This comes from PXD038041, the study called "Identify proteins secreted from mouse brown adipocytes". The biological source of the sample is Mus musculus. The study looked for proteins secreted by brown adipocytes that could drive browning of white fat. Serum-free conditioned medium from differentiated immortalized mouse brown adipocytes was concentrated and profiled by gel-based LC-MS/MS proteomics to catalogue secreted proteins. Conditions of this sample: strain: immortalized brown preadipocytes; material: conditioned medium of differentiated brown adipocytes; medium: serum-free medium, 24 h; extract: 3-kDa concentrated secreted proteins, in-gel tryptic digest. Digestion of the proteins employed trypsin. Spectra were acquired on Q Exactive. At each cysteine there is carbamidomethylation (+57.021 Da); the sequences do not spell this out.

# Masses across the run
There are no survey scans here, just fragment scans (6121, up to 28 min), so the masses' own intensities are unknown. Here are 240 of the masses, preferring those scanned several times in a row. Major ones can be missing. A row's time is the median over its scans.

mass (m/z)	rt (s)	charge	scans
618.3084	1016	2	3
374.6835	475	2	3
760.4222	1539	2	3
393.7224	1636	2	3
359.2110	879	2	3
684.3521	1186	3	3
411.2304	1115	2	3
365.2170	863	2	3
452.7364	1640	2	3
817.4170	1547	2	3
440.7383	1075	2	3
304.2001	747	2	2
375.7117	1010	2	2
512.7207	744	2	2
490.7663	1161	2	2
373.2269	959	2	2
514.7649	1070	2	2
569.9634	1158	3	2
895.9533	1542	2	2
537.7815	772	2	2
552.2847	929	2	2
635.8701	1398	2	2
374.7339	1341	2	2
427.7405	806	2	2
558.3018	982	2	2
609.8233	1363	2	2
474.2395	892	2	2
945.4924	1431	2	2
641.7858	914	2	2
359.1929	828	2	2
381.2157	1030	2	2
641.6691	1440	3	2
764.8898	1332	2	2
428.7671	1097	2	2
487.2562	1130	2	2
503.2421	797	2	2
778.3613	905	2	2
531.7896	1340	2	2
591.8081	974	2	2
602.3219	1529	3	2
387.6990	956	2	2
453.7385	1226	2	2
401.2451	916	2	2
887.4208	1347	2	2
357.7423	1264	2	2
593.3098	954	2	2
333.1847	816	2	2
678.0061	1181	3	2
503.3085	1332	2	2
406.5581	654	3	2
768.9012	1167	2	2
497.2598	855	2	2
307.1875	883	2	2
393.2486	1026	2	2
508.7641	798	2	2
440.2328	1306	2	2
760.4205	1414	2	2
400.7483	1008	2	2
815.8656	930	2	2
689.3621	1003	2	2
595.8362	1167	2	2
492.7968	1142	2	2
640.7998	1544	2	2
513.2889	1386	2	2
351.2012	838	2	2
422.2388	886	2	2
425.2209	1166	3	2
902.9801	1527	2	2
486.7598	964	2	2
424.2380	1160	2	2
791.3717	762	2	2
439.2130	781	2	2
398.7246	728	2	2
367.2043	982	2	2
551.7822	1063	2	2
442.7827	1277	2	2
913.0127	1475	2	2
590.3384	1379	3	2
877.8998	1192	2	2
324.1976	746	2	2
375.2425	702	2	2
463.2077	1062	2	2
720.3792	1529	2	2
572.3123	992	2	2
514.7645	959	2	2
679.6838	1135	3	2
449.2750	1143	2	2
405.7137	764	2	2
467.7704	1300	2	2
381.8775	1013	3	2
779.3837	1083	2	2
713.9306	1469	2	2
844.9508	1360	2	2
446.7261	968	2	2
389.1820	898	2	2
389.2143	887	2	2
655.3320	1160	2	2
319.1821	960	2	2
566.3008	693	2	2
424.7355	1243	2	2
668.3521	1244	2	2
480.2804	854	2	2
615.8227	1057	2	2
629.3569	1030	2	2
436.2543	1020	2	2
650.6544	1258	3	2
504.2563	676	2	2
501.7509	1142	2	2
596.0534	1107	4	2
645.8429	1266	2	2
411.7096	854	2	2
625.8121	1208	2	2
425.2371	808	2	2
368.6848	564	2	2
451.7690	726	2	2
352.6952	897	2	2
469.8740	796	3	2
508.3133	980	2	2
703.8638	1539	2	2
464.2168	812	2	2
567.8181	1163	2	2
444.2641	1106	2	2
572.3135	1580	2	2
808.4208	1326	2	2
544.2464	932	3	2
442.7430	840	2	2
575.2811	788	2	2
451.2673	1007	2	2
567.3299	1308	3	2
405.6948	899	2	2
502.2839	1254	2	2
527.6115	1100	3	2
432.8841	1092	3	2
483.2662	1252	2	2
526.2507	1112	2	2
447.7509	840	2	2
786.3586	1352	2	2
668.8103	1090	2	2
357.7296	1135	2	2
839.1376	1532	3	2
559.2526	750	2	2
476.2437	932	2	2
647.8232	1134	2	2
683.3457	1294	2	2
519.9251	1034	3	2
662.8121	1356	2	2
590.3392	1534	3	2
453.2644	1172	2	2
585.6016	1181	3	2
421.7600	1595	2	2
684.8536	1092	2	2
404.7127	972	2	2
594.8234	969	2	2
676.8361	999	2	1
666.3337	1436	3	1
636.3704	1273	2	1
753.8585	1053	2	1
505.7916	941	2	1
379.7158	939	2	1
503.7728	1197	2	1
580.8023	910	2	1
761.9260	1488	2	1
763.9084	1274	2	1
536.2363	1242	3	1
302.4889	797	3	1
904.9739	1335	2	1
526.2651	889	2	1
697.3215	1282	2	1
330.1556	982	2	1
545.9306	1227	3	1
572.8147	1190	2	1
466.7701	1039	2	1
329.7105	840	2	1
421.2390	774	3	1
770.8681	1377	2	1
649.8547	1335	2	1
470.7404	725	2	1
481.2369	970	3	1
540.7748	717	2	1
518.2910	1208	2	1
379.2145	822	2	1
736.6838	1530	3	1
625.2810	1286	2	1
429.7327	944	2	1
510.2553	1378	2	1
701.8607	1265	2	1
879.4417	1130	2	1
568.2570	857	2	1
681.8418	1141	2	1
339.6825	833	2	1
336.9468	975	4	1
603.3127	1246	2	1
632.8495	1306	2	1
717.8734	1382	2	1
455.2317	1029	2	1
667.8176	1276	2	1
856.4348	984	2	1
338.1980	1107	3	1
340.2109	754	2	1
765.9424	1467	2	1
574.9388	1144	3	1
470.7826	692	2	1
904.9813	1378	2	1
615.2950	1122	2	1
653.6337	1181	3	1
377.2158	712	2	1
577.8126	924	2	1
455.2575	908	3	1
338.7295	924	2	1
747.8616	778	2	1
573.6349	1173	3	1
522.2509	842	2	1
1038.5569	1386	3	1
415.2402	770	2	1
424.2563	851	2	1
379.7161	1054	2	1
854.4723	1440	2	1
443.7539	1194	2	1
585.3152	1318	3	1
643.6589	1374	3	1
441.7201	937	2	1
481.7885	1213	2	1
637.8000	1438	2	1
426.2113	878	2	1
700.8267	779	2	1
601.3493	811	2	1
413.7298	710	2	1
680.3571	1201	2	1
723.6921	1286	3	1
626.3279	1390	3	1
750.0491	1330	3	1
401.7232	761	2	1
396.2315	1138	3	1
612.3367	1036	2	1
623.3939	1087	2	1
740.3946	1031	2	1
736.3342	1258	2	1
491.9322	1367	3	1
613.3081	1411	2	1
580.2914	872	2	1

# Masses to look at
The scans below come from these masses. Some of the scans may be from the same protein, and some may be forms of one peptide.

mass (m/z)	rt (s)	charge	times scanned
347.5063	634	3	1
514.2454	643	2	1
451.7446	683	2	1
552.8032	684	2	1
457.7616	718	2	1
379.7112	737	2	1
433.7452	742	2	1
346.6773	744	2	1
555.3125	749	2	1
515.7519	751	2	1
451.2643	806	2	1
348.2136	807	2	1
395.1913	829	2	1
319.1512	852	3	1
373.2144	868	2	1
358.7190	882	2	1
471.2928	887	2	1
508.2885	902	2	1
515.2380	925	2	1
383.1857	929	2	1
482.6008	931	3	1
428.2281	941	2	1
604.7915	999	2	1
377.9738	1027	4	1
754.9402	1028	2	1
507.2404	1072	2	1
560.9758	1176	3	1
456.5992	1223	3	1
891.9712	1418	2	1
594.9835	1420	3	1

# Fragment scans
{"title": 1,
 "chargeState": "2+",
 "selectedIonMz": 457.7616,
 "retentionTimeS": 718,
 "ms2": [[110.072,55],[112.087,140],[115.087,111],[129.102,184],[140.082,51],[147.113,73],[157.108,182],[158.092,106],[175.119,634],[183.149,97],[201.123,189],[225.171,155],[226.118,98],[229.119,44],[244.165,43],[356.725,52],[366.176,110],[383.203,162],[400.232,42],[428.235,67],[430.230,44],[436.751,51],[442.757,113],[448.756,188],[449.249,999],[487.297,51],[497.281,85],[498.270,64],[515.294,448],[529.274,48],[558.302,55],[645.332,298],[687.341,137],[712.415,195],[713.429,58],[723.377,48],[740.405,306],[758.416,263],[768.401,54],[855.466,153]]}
Explained peaks:
m/z 175.119: y1
m/z 400.232: y3
m/z 558.302: y5
m/z 645.332: y6
m/z 758.416: y7
m/z 515.294: b5
m/z 740.405: b7
m/z 157.108: y1-18
m/z 158.092: y1-17
m/z 383.203: y3-17
m/z 497.281: b5-18
m/z 498.270: b5-17
m/z 723.377: b7-17
m/z 487.297: a5
m/z 712.415: a7
m/z 448.756: precursor-18^2+
m/z 449.249: precursor-17^2+
m/z 201.123: int. IS
m/z 226.118: int. PQ
m/z 112.087: imm R-17
Call: RISASPQR (high)

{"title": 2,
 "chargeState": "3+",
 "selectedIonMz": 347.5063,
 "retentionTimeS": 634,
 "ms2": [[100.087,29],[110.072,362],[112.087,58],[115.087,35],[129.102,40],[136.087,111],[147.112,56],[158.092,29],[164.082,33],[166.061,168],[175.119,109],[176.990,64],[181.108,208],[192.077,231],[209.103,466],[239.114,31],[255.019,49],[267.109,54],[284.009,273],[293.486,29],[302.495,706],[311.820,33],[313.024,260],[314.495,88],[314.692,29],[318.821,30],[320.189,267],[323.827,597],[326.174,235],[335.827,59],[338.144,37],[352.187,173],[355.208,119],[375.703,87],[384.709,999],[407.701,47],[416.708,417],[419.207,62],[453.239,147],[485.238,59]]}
Explained peaks:
m/z 175.119: y1
m/z 419.207: y3
m/z 352.187: y6^2+
m/z 416.708: y7^2+
m/z 485.238: y8^2+
m/z 323.827: y8^3+
m/z 209.103: b2
m/z 338.144: b3
m/z 158.092: y1-17
m/z 355.208: y3-64
m/z 320.189: y6-64^2+
m/z 384.709: y7-64^2+
m/z 407.701: y7-18^2+
m/z 453.239: y8-64^2+
m/z 181.108: a2
m/z 326.174: precursor-64^3+
m/z 110.072: imm H
m/z 112.087: imm R-17
Call: AHEGARPM[Oxidation]R (fairly high)

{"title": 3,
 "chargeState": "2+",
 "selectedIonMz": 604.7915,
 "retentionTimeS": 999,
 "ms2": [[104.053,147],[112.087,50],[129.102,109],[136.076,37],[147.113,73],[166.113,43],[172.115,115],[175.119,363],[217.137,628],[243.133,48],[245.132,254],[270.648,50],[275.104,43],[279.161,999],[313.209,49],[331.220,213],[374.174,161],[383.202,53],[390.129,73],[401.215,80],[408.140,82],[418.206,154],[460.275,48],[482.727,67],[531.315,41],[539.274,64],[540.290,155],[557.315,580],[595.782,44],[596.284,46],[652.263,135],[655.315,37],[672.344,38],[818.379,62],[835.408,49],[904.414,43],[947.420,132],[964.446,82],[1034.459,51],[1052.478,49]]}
Explained peaks:
m/z 175.119: y1
m/z 331.220: y2
m/z 557.315: y4
m/z 279.161: y4^2+
m/z 672.344: y5
m/z 835.408: y6
m/z 418.206: y6^2+
m/z 964.446: y7
m/z 482.727: y7^2+
m/z 539.274: y8^2+
m/z 245.132: b2
m/z 374.174: b3
m/z 652.263: b5
m/z 1034.459: b8
m/z 313.209: y2-18
m/z 540.290: y4-17
m/z 270.648: y4-17^2+
m/z 655.315: y5-17
m/z 818.379: y6-17
m/z 947.420: y7-17
m/z 217.137: a2
m/z 595.782: precursor-18^2+
m/z 243.133: int. IE
m/z 383.202: int. PER
m/z 390.129: int. EYD-18
m/z 408.140: int. EYD
m/z 104.053: imm M
m/z 112.087: imm R-17
m/z 136.076: imm Y
m/z 596.284: precursor-18^2+ 13C
Call: MIEYDPERR (high)

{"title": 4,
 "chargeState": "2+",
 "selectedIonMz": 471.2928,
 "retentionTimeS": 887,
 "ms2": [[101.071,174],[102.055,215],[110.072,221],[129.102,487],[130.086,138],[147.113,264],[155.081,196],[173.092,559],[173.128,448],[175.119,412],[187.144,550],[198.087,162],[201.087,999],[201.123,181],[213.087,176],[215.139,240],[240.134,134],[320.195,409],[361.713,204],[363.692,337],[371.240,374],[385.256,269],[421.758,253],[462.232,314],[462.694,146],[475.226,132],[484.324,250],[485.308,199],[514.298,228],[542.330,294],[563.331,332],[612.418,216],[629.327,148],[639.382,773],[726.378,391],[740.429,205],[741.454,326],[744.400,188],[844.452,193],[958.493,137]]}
Explained peaks:
m/z 175.119: y1
m/z 371.240: y3
m/z 484.324: y4
m/z 612.418: y5
m/z 741.454: y6
m/z 421.758: y7^2+
m/z 201.123: b2
m/z 173.128: a2
m/z 102.055: imm E
Call: VTEKIPVR (fairly high)

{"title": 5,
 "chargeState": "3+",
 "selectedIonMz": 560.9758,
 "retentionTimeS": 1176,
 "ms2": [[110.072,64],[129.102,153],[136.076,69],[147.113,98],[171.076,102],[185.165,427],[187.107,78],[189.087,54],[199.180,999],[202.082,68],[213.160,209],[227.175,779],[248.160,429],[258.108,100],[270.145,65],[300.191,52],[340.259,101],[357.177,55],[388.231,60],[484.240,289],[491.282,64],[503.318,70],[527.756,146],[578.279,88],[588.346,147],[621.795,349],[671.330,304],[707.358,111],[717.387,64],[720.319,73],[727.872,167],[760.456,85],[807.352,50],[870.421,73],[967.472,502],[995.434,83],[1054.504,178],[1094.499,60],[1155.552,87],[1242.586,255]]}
Explained peaks:
m/z 147.113: y1
m/z 248.160: y2
m/z 491.282: y4
m/z 707.358: y6
m/z 870.421: y7
m/z 967.472: y8
m/z 484.240: y8^2+
m/z 1054.504: y9
m/z 527.756: y9^2+
m/z 1155.552: y10
m/z 578.279: y10^2+
m/z 1242.586: y11
m/z 621.795: y11^2+
m/z 671.330: y12^2+
m/z 727.872: y13^2+
m/z 227.175: b2
m/z 340.259: b3
m/z 129.102: y1-18
m/z 199.180: a2
m/z 171.076: int. ST-18
m/z 185.165: int. IV-28
m/z 187.107: int. VS
m/z 189.087: int. ST
m/z 213.160: int. IV
m/z 300.191: int. IVS
m/z 720.319: int. PYSEKD
m/z 136.076: imm Y
Call: LLIVSTSPYSEKDTK (high)

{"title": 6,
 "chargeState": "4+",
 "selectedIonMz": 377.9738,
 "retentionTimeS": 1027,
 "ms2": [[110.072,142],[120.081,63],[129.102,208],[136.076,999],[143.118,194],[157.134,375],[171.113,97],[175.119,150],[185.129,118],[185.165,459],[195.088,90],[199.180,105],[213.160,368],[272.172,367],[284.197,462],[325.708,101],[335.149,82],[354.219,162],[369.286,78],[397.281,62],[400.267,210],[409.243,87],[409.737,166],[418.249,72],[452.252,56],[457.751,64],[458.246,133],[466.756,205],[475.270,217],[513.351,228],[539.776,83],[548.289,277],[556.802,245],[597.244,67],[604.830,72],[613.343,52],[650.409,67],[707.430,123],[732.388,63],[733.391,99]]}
Explained peaks:
m/z 175.119: y1
m/z 272.172: y2
m/z 400.267: y3
m/z 513.351: y4
m/z 650.409: y5
m/z 325.708: y5^2+
m/z 707.430: y6
m/z 354.219: y6^2+
m/z 418.249: y7^2+
m/z 475.270: y8^2+
m/z 556.802: y9^2+
m/z 613.343: y10^2+
m/z 213.160: b2
m/z 284.197: b3
m/z 397.281: b4
m/z 409.737: y7-17^2+
m/z 466.756: y8-17^2+
m/z 548.289: y9-17^2+
m/z 604.830: y10-17^2+
m/z 185.165: a2
m/z 369.286: a4
m/z 143.118: int. VA-28
m/z 157.134: int. AL-28
m/z 171.113: int. VA
m/z 185.129: int. AL
m/z 195.088: int. GH
m/z 110.072: imm H
m/z 136.076: imm Y
Call: LVALYNQGHIKPR (high)

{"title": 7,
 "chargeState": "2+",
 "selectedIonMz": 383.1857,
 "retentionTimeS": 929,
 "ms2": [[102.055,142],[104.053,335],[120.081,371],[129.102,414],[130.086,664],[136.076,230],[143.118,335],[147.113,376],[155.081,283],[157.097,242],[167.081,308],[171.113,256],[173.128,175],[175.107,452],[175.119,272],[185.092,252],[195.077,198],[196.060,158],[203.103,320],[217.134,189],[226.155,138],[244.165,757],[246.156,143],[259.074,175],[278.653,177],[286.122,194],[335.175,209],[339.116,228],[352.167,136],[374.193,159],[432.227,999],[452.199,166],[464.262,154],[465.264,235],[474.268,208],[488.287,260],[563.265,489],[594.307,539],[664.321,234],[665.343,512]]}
Explained peaks:
m/z 147.113: y1
m/z 335.175: y3
m/z 432.227: y4
m/z 563.265: y5
m/z 664.321: y6
m/z 203.103: b2
m/z 129.102: y1-18
m/z 130.086: y1-17
m/z 185.092: b2-18
m/z 175.107: a2
m/z 286.122: int. MPG
m/z 104.053: imm M
Call: TTMPGMK (high)

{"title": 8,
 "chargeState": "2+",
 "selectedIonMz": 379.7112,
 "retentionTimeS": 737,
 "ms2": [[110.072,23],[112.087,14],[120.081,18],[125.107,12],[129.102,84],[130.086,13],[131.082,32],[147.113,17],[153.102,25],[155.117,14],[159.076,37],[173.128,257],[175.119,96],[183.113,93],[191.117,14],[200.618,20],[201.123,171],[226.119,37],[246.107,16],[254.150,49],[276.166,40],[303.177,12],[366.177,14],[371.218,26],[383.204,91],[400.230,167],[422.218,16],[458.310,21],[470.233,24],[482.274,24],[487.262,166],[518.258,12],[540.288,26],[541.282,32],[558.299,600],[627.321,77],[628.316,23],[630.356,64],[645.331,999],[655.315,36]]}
Relative to scan 1, this peptide measures about 156.10 Da lighter. The peaks in common include scan 1's y1, y3, y5 and y6.
Explained peaks:
m/z 175.119: y1
m/z 303.177: y2
m/z 400.230: y3
m/z 487.262: y4
m/z 558.299: y5
m/z 645.331: y6
m/z 201.123: b2
m/z 383.204: y3-17
m/z 470.233: y4-17
m/z 540.288: y5-18
m/z 627.321: y6-18
m/z 183.113: b2-18
m/z 254.150: b3-18
m/z 173.128: a2
m/z 131.082: int. SA-28
m/z 159.076: int. SA
m/z 226.119: int. PQ
m/z 246.107: int. SAS
m/z 112.087: imm R-17
Call: ISASPQR (high)

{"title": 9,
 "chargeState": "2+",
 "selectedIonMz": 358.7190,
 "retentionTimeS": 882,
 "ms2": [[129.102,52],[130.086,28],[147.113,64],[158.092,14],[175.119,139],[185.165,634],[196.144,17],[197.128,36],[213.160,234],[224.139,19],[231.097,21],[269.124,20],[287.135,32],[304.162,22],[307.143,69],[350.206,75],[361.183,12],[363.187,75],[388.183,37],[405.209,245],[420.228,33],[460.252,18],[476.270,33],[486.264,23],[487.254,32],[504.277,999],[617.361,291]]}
Explained peaks:
m/z 147.113: y1
m/z 504.277: y5
m/z 617.361: y6
m/z 213.160: b2
m/z 129.102: y1-18
m/z 130.086: y1-17
m/z 486.264: y5-18
m/z 487.254: y5-17
m/z 185.165: a2
m/z 350.206: precursor-17^2+
Call: VITAGQK (fairly high)

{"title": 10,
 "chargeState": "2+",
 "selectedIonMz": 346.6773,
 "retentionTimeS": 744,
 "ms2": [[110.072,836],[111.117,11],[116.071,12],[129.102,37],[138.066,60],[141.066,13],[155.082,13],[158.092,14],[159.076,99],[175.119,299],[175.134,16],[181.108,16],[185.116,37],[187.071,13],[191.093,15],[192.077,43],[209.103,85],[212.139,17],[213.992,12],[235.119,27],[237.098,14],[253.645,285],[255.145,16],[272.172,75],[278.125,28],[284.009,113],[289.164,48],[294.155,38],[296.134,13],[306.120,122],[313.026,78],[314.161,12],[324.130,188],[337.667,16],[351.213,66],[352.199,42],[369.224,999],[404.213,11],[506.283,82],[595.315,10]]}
Explained peaks: none made
Call: no confident match

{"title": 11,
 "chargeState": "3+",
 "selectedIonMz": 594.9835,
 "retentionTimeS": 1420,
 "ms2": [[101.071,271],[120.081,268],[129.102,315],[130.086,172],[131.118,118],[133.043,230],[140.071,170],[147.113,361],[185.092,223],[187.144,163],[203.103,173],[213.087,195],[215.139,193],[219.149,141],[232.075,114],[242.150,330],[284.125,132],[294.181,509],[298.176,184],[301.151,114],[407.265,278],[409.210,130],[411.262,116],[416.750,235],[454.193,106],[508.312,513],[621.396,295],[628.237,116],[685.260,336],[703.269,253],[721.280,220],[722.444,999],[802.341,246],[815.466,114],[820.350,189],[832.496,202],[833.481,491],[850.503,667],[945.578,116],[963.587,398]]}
Explained peaks:
m/z 147.113: y1
m/z 294.181: y2
m/z 407.265: y3
m/z 508.312: y4
m/z 621.396: y5
m/z 722.444: y6
m/z 850.503: y7
m/z 963.587: y8
m/z 721.280: b7
m/z 820.350: b8
m/z 129.102: y1-18
m/z 130.086: y1-17
m/z 832.496: y7-18
m/z 833.481: y7-17
m/z 416.750: y7-18^2+
m/z 945.578: y8-18
m/z 213.087: b2-18
m/z 284.125: b3-18
m/z 703.269: b7-18
m/z 802.341: b8-18
m/z 203.103: a2
m/z 187.144: int. TL-28
m/z 215.139: int. TL
m/z 232.075: int. AC
m/z 242.150: int. LQ
m/z 101.071: imm Q
m/z 120.081: imm F
m/z 133.043: imm C(cam)
Call: ETACTTGVLQTLTLFK (high)

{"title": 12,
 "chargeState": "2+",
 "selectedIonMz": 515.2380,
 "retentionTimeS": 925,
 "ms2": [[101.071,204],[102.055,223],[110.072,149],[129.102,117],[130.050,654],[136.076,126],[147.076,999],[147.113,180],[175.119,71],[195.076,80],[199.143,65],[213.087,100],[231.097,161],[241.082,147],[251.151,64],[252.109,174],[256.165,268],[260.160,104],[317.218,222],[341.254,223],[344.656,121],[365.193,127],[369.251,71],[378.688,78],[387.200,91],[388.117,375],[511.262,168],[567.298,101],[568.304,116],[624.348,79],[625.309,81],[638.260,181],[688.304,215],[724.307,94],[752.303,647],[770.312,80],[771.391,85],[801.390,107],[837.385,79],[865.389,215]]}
Explained peaks:
m/z 147.076: y1
m/z 260.160: y2
m/z 511.262: y4
m/z 624.348: y5
m/z 771.391: y6
m/z 770.312: b6
m/z 130.050: y1-17
m/z 241.082: b2-18
m/z 388.117: b3-18
m/z 638.260: b5-18
m/z 752.303: b6-18
m/z 865.389: b7-18
m/z 102.055: a1
m/z 231.097: a2
m/z 251.151: int. IH
m/z 252.109: int. HN
m/z 365.193: int. IHN
m/z 101.071: imm Q
m/z 110.072: imm H
Call: EEM[Oxidation]IHNLQ (high)

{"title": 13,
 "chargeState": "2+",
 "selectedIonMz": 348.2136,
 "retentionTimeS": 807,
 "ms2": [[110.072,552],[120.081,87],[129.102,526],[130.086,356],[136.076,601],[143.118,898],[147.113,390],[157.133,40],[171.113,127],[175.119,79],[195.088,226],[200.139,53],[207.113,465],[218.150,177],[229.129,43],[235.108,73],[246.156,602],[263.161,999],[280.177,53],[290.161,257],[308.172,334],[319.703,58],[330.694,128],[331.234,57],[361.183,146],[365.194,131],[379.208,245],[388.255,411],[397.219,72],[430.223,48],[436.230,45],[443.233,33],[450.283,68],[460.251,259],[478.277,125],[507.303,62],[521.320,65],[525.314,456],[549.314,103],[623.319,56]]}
Explained peaks:
m/z 147.113: y1
m/z 218.150: y2
m/z 331.234: y3
m/z 388.255: y4
m/z 525.314: y5
m/z 263.161: y5^2+
m/z 319.703: y6^2+
m/z 171.113: b2
m/z 308.172: b3
m/z 365.194: b4
m/z 478.277: b5
m/z 549.314: b6
m/z 129.102: y1-18
m/z 130.086: y1-17
m/z 200.139: y2-18
m/z 290.161: b3-18
m/z 143.118: a2
m/z 280.177: a3
m/z 450.283: a5
m/z 521.320: a6
m/z 195.088: int. HG
m/z 379.208: int. HGLA
m/z 110.072: imm H
Call: GIHGLAK (high)

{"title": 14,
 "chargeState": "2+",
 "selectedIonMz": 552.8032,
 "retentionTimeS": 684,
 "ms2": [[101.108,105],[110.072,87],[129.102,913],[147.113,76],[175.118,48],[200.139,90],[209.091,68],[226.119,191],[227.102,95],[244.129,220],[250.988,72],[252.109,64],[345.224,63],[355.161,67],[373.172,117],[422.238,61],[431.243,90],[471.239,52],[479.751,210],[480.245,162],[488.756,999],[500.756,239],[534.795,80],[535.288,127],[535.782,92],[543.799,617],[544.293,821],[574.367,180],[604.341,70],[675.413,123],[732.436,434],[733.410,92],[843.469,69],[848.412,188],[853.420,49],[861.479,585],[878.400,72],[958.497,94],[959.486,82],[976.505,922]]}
Explained peaks:
m/z 147.113: y1
m/z 574.367: y5
m/z 675.413: y6
m/z 732.436: y7
m/z 861.479: y8
m/z 431.243: y8^2+
m/z 976.505: y9
m/z 488.756: y9^2+
m/z 244.129: b2
m/z 373.172: b3
m/z 958.497: b9
m/z 479.751: b9^2+
m/z 129.102: y1-18
m/z 843.469: y8-18
m/z 422.238: y8-18^2+
m/z 959.486: y9-17
m/z 480.245: y9-17^2+
m/z 226.119: b2-18
m/z 227.102: b2-17
m/z 355.161: b3-18
m/z 471.239: b9-17^2+
m/z 101.108: a1
m/z 543.799: precursor-18^2+
m/z 544.293: precursor-17^2+
Call: KDEGTGTLRK (high)

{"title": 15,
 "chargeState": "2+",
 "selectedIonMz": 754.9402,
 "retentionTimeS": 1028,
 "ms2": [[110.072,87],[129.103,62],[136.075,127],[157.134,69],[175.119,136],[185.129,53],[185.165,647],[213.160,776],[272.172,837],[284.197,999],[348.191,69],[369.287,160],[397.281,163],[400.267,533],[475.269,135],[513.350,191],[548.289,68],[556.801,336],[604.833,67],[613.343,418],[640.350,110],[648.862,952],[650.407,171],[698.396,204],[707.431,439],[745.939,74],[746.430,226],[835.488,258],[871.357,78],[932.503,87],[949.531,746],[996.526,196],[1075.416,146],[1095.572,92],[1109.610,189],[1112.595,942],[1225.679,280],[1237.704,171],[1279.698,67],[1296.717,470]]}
Same neutral mass as scan 6, at another charge and at about the same time. The peaks in common include that scan's y2, y3, y4, y5, y6, y8^2+, y9^2+ and y10^2+.
Explained peaks:
m/z 175.119: y1
m/z 272.172: y2
m/z 400.267: y3
m/z 513.350: y4
m/z 650.407: y5
m/z 707.431: y6
m/z 835.488: y7
m/z 949.531: y8
m/z 475.269: y8^2+
m/z 1112.595: y9
m/z 556.801: y9^2+
m/z 1225.679: y10
m/z 613.343: y10^2+
m/z 1296.717: y11
m/z 648.862: y11^2+
m/z 698.396: y12^2+
m/z 213.160: b2
m/z 284.197: b3
m/z 397.281: b4
m/z 996.526: b9
m/z 1109.610: b10
m/z 1237.704: b11
m/z 932.503: y8-17
m/z 1095.572: y9-17
m/z 548.289: y9-17^2+
m/z 604.833: y10-17^2+
m/z 1279.698: y11-17
m/z 640.350: y11-17^2+
m/z 185.165: a2
m/z 369.287: a4
m/z 745.939: precursor-18^2+
m/z 746.430: precursor-17^2+
m/z 157.134: int. AL-28
m/z 185.129: int. AL
m/z 348.191: int. ALY
m/z 110.072: imm H
m/z 136.075: imm Y
Call: LVALYNQGHIKPR (high)

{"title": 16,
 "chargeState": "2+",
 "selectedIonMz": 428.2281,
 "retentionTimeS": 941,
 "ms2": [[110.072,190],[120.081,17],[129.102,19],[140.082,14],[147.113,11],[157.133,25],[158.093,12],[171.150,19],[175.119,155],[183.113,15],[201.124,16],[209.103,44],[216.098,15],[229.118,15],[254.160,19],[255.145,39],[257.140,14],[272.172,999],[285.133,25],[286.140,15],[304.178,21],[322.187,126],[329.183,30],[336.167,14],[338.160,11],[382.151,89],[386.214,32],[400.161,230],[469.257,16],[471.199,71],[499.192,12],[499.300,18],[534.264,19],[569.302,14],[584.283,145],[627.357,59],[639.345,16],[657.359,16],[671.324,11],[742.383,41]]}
Explained peaks:
m/z 175.119: y1
m/z 272.172: y2
m/z 534.264: y4
m/z 671.324: y5
m/z 336.167: y5^2+
m/z 322.187: b3
m/z 469.257: b4
m/z 584.283: b5
m/z 158.093: y1-17
m/z 254.160: y2-18
m/z 255.145: y2-17
m/z 304.178: b3-18
m/z 157.133: a2
m/z 209.103: int. AH
m/z 257.140: int. HF-28
m/z 285.133: int. HF
m/z 400.161: int. HFD
m/z 471.199: int. AHFD
m/z 110.072: imm H
m/z 120.081: imm F
Call: LAHFDPR (high)

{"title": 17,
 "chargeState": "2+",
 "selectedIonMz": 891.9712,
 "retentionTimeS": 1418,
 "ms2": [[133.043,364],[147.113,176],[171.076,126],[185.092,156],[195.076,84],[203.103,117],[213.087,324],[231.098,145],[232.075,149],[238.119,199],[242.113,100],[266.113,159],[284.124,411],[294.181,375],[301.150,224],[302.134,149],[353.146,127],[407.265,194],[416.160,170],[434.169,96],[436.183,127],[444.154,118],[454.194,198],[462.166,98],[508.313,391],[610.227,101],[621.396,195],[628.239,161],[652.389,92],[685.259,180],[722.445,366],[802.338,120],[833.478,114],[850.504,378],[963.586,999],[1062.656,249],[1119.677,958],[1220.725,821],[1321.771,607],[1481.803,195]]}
Same neutral mass as scan 11, at another charge and at about the same time. Shared peaks include scan 11's y1, y2, y3, y4, y5, y6, y7 and y8.
Explained peaks:
m/z 147.113: y1
m/z 294.181: y2
m/z 407.265: y3
m/z 508.313: y4
m/z 621.396: y5
m/z 722.445: y6
m/z 850.504: y7
m/z 963.586: y8
m/z 1062.656: y9
m/z 1119.677: y10
m/z 1220.725: y11
m/z 1321.771: y12
m/z 1481.803: y13
m/z 231.098: b2
m/z 302.134: b3
m/z 462.166: b4
m/z 833.478: y7-17
m/z 652.389: y12-18^2+
m/z 213.087: b2-18
m/z 284.124: b3-18
m/z 444.154: b4-18
m/z 802.338: b8-18
m/z 203.103: a2
m/z 434.169: a4
m/z 232.075: int. AC
m/z 133.043: imm C(cam)
Call: ETACTTGVLQTLTLFK (high)

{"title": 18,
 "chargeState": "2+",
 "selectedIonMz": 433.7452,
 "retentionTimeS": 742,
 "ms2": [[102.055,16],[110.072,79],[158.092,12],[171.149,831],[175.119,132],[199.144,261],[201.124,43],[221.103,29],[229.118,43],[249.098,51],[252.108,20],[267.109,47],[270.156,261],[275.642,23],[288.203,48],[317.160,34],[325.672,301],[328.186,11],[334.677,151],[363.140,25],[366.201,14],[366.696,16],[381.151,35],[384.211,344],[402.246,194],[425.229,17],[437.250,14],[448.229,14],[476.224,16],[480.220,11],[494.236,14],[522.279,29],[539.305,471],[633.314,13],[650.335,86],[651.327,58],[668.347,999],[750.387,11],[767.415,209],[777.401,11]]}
Explained peaks:
m/z 175.119: y1
m/z 288.203: y2
m/z 402.246: y3
m/z 539.305: y4
m/z 270.156: y4^2+
m/z 668.347: y5
m/z 334.677: y5^2+
m/z 767.415: y6
m/z 384.211: y6^2+
m/z 199.144: b2
m/z 328.186: b3
m/z 158.092: y1-17
m/z 522.279: y4-17
m/z 650.335: y5-18
m/z 651.327: y5-17
m/z 325.672: y5-18^2+
m/z 750.387: y6-17
m/z 171.149: a2
m/z 425.229: precursor-17^2+
m/z 201.124: int. VE-28
m/z 229.118: int. VE
m/z 249.098: int. EH-18
m/z 252.108: int. HN
m/z 267.109: int. EH
m/z 363.140: int. EHN-18
m/z 381.151: int. EHN
m/z 480.220: int. VEHN
m/z 494.236: int. EHNI
m/z 102.055: imm E
m/z 110.072: imm H
Call: VVEHNIR (high)

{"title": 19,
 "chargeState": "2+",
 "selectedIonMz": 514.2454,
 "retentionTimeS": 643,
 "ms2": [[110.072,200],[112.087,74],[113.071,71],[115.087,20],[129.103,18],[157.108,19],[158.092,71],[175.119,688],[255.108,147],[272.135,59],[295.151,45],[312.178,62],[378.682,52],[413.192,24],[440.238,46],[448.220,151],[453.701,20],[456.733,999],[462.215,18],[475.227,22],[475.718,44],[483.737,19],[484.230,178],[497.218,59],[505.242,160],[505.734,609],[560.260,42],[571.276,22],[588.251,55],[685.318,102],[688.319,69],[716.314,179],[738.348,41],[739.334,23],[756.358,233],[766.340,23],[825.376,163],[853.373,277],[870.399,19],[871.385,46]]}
Explained peaks:
m/z 175.119: y1
m/z 312.178: y2
m/z 440.238: y3
m/z 571.276: y4
m/z 685.318: y5
m/z 756.358: y6
m/z 378.682: y6^2+
m/z 456.733: y7^2+
m/z 272.135: b2
m/z 588.251: b5
m/z 716.314: b6
m/z 853.373: b7
m/z 157.108: y1-18
m/z 158.092: y1-17
m/z 295.151: y2-17
m/z 739.334: y6-17
m/z 448.220: y7-17^2+
m/z 255.108: b2-17
m/z 560.260: a5
m/z 688.319: a6
m/z 825.376: a7
m/z 505.242: precursor-18^2+
m/z 505.734: precursor-17^2+
m/z 110.072: imm H
m/z 112.087: imm R-17
Call: DRANMQHR (high)

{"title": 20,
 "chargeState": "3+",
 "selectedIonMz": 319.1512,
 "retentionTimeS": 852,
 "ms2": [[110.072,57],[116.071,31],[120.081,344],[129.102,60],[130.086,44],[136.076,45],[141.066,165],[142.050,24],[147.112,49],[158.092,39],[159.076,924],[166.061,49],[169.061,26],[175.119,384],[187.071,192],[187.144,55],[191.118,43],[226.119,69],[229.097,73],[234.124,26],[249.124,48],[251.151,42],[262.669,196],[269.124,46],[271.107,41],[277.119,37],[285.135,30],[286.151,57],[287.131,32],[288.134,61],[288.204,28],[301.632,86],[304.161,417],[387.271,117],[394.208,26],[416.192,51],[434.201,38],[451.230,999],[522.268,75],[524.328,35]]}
Explained peaks: none made
Call: unidentified

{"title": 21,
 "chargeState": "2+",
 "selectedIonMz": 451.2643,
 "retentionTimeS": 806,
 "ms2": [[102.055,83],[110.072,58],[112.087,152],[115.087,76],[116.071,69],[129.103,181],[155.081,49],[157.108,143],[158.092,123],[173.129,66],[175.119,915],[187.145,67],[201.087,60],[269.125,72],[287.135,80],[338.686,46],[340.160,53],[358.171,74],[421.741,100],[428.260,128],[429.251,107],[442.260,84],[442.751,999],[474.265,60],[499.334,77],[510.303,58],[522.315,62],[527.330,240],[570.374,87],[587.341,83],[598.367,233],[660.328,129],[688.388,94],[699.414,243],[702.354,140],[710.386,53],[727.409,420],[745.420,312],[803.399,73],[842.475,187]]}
Explained peaks:
m/z 175.119: y1
m/z 474.265: y4
m/z 745.420: y7
m/z 428.260: b4
m/z 527.330: b5
m/z 598.367: b6
m/z 727.409: b7
m/z 157.108: y1-18
m/z 158.092: y1-17
m/z 287.135: y2-17
m/z 358.171: y3-17
m/z 510.303: b5-17
m/z 710.386: b7-17
m/z 499.334: a5
m/z 570.374: a6
m/z 699.414: a7
m/z 442.260: precursor-18^2+
m/z 442.751: precursor-17^2+
m/z 201.087: int. AE
m/z 102.055: imm E
m/z 112.087: imm R-17
Call: RGTLVAER (high)

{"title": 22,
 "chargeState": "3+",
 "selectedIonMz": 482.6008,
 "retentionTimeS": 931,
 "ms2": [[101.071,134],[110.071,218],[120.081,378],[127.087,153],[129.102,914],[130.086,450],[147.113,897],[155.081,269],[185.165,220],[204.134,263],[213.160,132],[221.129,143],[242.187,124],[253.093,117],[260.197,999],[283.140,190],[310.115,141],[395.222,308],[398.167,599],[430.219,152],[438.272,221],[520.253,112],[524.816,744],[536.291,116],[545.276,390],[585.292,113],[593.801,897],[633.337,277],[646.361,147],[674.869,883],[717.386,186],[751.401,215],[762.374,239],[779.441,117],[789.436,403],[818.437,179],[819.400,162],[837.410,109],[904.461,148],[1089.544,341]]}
Explained peaks: none made
Call: no confident match

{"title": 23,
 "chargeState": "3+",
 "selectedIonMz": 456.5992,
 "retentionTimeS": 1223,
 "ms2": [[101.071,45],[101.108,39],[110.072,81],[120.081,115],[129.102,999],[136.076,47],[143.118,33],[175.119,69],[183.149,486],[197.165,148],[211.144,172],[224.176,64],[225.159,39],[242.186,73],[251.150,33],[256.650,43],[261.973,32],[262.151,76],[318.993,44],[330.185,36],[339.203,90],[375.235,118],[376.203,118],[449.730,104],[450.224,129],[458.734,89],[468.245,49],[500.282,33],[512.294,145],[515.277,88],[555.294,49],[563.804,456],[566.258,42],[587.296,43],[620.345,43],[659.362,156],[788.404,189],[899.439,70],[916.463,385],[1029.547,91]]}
Explained peaks:
m/z 175.119: y1
m/z 262.151: y2
m/z 375.235: y3
m/z 512.294: y4
m/z 256.650: y4^2+
m/z 659.362: y5
m/z 330.185: y5^2+
m/z 788.404: y6
m/z 916.463: y7
m/z 458.734: y7^2+
m/z 1029.547: y8
m/z 515.277: y8^2+
m/z 563.804: y9^2+
m/z 376.203: y9^3+
m/z 620.345: y10^2+
m/z 242.186: b2
m/z 899.439: y7-17
m/z 449.730: y7-18^2+
m/z 450.224: y7-17^2+
m/z 555.294: y9-17^2+
m/z 224.176: b2-18
m/z 225.159: b2-17
m/z 101.108: a1
m/z 183.149: int. LP-28
m/z 211.144: int. LP
m/z 251.150: int. HL
m/z 339.203: int. PIQ
m/z 468.245: int. PIQE
m/z 101.071: imm Q
m/z 110.072: imm H
m/z 120.081: imm F
Call: KLPIQEFHLSR (high)

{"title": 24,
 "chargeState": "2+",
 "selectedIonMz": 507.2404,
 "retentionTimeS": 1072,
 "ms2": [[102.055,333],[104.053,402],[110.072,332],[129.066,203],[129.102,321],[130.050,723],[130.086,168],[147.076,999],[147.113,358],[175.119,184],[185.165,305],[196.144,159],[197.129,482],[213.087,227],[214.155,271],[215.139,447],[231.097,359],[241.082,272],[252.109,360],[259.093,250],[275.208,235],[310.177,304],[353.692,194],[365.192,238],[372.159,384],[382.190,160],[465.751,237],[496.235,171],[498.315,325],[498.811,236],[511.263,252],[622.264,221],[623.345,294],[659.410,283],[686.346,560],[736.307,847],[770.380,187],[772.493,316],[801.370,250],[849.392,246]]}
Explained peaks:
m/z 147.076: y1
m/z 511.263: y4
m/z 259.093: b2
m/z 129.066: y1-18
m/z 130.050: y1-17
m/z 241.082: b2-18
m/z 622.264: b5-18
m/z 736.307: b6-18
m/z 849.392: b7-18
m/z 102.055: a1
m/z 231.097: a2
m/z 365.192: int. IHN
m/z 382.190: int. MIH
m/z 496.235: int. MIHN
m/z 104.053: imm M
m/z 110.072: imm H
Call: EEMIHNLQ (fairly high)

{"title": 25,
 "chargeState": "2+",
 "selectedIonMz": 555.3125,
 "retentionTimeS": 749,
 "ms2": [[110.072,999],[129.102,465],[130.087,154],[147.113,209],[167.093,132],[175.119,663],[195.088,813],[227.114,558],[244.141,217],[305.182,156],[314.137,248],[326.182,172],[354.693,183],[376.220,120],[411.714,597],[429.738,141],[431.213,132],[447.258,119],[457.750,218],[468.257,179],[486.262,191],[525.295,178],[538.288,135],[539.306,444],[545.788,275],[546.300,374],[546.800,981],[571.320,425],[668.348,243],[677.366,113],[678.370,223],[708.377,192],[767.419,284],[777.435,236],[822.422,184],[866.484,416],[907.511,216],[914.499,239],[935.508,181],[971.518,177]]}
Against scan 18, the neutral mass is about 243.13 Da heavier. Shared peaks include that scan's y1, y4, y5 and y6. Shifted by that mass: scan 18's b3 to 571.320 (b5 here).
Explained peaks:
m/z 175.119: y1
m/z 539.306: y4
m/z 668.348: y5
m/z 767.419: y6
m/z 866.484: y7
m/z 244.141: b2
m/z 571.320: b5
m/z 708.377: b6
m/z 354.693: b6^2+
m/z 822.422: b7
m/z 411.714: b7^2+
m/z 935.508: b8
m/z 468.257: b8^2+
m/z 227.114: b2-17
m/z 326.182: b3-17
m/z 907.511: a8
m/z 546.800: precursor-17^2+
m/z 110.072: imm H
Call: SRVVEHNIR (high)

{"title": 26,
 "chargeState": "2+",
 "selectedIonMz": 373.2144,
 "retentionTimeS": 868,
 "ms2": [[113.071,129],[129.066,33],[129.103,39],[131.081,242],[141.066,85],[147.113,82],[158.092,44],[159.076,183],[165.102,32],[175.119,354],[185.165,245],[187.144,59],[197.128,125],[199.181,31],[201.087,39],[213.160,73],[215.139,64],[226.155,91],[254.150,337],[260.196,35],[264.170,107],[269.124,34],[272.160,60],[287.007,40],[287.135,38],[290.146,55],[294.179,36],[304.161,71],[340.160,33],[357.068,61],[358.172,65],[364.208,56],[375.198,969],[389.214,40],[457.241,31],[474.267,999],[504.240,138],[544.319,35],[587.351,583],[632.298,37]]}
Against scan 21, the neutral mass is about 156.10 Da lighter. The peaks in common include that scan's y1 and y4. Moved by the same mass: scan 21's b4 to 272.160 (b3 here).
Explained peaks:
m/z 175.119: y1
m/z 304.161: y2
m/z 375.198: y3
m/z 474.267: y4
m/z 587.351: y5
m/z 294.179: y5^2+
m/z 159.076: b2
m/z 272.160: b3
m/z 158.092: y1-17
m/z 287.135: y2-17
m/z 358.172: y3-17
m/z 457.241: y4-17
m/z 141.066: b2-18
m/z 254.150: b3-18
m/z 131.081: a2
m/z 364.208: precursor-18^2+
m/z 185.165: int. LV-28
m/z 187.144: int. TL-28
m/z 197.128: int. TL-18
m/z 201.087: int. AE
m/z 213.160: int. LV
m/z 215.139: int. TL
Call: GTLVAER (high)

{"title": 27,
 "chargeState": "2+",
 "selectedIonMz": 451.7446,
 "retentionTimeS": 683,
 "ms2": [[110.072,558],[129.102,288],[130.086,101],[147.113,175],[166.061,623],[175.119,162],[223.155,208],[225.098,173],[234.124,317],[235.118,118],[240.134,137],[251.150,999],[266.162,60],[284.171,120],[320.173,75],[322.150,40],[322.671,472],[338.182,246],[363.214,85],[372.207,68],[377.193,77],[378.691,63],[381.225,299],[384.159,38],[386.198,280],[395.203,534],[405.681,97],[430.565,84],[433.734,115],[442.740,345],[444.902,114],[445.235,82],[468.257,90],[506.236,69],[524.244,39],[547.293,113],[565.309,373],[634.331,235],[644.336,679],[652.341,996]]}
Explained peaks:
m/z 147.113: y1
m/z 284.171: y2
m/z 381.225: y3
m/z 468.257: y4
m/z 565.309: y5
m/z 652.341: y6
m/z 395.203: y7^2+
m/z 251.150: b2
m/z 338.182: b3
m/z 378.691: b7^2+
m/z 129.102: y1-18
m/z 130.086: y1-17
m/z 266.162: y2-18
m/z 363.214: y3-18
m/z 547.293: y5-18
m/z 634.331: y6-18
m/z 386.198: y7-18^2+
m/z 320.173: b3-18
m/z 223.155: a2
m/z 442.740: precursor-18^2+
m/z 225.098: int. HS
m/z 235.118: int. PH
m/z 322.150: int. HSP
m/z 110.072: imm H
Call: IHSPSPHK (high)

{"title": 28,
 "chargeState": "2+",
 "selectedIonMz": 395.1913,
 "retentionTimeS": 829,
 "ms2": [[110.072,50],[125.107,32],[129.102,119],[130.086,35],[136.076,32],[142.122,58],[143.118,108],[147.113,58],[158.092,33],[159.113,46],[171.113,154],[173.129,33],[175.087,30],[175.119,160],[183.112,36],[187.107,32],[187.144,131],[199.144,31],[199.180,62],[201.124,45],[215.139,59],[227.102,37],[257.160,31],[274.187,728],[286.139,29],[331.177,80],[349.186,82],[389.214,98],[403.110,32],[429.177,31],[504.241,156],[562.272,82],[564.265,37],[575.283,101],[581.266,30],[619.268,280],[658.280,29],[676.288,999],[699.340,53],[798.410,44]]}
Explained peaks:
m/z 175.119: y1
m/z 274.187: y2
m/z 389.214: y3
m/z 504.241: y4
m/z 619.268: y5
m/z 676.288: y6
m/z 171.113: b2
m/z 286.139: b3
m/z 158.092: y1-17
m/z 257.160: y2-17
m/z 658.280: y6-18
m/z 143.118: a2
m/z 403.110: int. GDDD
Call: LGDDDVR (high)

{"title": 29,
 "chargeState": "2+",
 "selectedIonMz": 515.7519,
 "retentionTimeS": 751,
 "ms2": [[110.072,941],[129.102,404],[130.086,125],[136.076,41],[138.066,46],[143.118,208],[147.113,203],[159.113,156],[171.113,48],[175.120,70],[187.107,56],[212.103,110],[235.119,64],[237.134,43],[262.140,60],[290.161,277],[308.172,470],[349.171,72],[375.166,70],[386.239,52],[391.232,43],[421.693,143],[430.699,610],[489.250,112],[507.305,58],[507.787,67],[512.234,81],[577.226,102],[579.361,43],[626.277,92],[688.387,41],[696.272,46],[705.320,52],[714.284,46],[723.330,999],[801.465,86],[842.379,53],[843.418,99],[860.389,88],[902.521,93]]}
Explained peaks:
m/z 175.120: y1
m/z 723.330: y6
m/z 860.389: y7
m/z 430.699: y7^2+
m/z 171.113: b2
m/z 308.172: b3
m/z 705.320: y6-18
m/z 842.379: y7-18
m/z 421.693: y7-18^2+
m/z 290.161: b3-18
m/z 143.118: a2
m/z 110.072: imm H
Call: LGHCVTMGR (medium)

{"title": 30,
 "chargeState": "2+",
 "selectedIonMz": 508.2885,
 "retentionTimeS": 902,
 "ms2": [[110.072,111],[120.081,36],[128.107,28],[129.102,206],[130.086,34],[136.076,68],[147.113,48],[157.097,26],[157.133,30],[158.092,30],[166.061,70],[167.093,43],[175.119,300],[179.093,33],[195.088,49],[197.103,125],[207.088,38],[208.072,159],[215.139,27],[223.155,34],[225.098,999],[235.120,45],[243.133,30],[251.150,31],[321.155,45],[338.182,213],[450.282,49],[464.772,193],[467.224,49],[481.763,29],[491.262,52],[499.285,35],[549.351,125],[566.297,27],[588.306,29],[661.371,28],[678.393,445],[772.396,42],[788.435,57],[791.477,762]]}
Explained peaks:
m/z 175.119: y1
m/z 450.282: y3
m/z 549.351: y4
m/z 678.393: y5
m/z 791.477: y6
m/z 464.772: y7^2+
m/z 225.098: b2
m/z 338.182: b3
m/z 467.224: b4
m/z 566.297: b5
m/z 158.092: y1-17
m/z 661.371: y5-17
m/z 207.088: b2-18
m/z 197.103: a2
m/z 499.285: precursor-18^2+
m/z 215.139: int. IE-28
m/z 223.155: int. HI-28
m/z 243.133: int. IE
m/z 251.150: int. HI
m/z 110.072: imm H
m/z 120.081: imm F
Call: SHIEVFKR (high)

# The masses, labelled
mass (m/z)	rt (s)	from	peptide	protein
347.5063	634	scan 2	AHEGARPM[Oxidation]R	Coro1b (or a close relative)
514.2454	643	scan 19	DRANMQHR	Hnrnpf
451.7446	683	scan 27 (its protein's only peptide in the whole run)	IHSPSPHK	Phaf1 (rests on one peptide)
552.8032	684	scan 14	KDEGTGTLRK	Tln1
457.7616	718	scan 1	RISASPQR	Dnpep
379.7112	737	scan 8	ISASPQR	Dnpep
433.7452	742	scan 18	VVEHNIR	Psmd12
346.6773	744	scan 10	no label	-
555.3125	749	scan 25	SRVVEHNIR	Psmd12
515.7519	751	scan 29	LGHCVTMGR (uncertain)	Acot7, if the peptide is right
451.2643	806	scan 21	RGTLVAER	Coro1b
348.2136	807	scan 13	GIHGLAK	Fen1
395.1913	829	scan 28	LGDDDVR	Caprin1
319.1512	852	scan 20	no label	-
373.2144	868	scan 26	GTLVAER	Coro1b
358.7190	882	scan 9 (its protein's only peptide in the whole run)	VITAGQK	Trav6-6 (rests on one peptide)
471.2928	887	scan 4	VTEKIPVR	Hnrnpu
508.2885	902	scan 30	SHIEVFKR	Naga
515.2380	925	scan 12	EEM[Oxidation]IHNLQ	Psmd12
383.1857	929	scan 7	TTMPGMK	Npepl1
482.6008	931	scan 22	no label	-
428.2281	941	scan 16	LAHFDPR	Gpd1
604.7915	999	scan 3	MIEYDPERR	Dkc1
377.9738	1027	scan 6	LVALYNQGHIKPR	Vat1
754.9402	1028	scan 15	LVALYNQGHIKPR	Vat1
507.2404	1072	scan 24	EEMIHNLQ	Psmd12
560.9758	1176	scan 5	LLIVSTSPYSEKDTK	Ruvbl2
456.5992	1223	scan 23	KLPIQEFHLSR	Fen1
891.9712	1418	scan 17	ETACTTGVLQTLTLFK	Dnpep
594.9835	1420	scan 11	ETACTTGVLQTLTLFK	Dnpep

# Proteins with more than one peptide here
- Scans 1, 8, 11 and 17: 3 peptides of Aspartyl aminopeptidase (Dnpep, Q9Z2W0). These scans cover residues 320-327 and 442-457 of its 473 residues.
- Scans 2, 21 and 26: 3 peptides of Coronin-1B (Coro1b, Q9WUM3). These scans cover residues 207-214 and 217-225 of its 484 residues. 1 of the peptides could also come from a close relative.
- Scans 12, 18, 24 and 25: 3 peptides of 26S proteasome non-ATPase regulatory subunit 12 (Psmd12, Q9D8W5). These scans cover residues 356-364 and 449-456 of its 456 residues.
- Scans 13 and 23: 2 peptides of Flap endonuclease 1 (Fen1, P39749). These scans cover residues 2-8 and 199-209 of its 378 residues.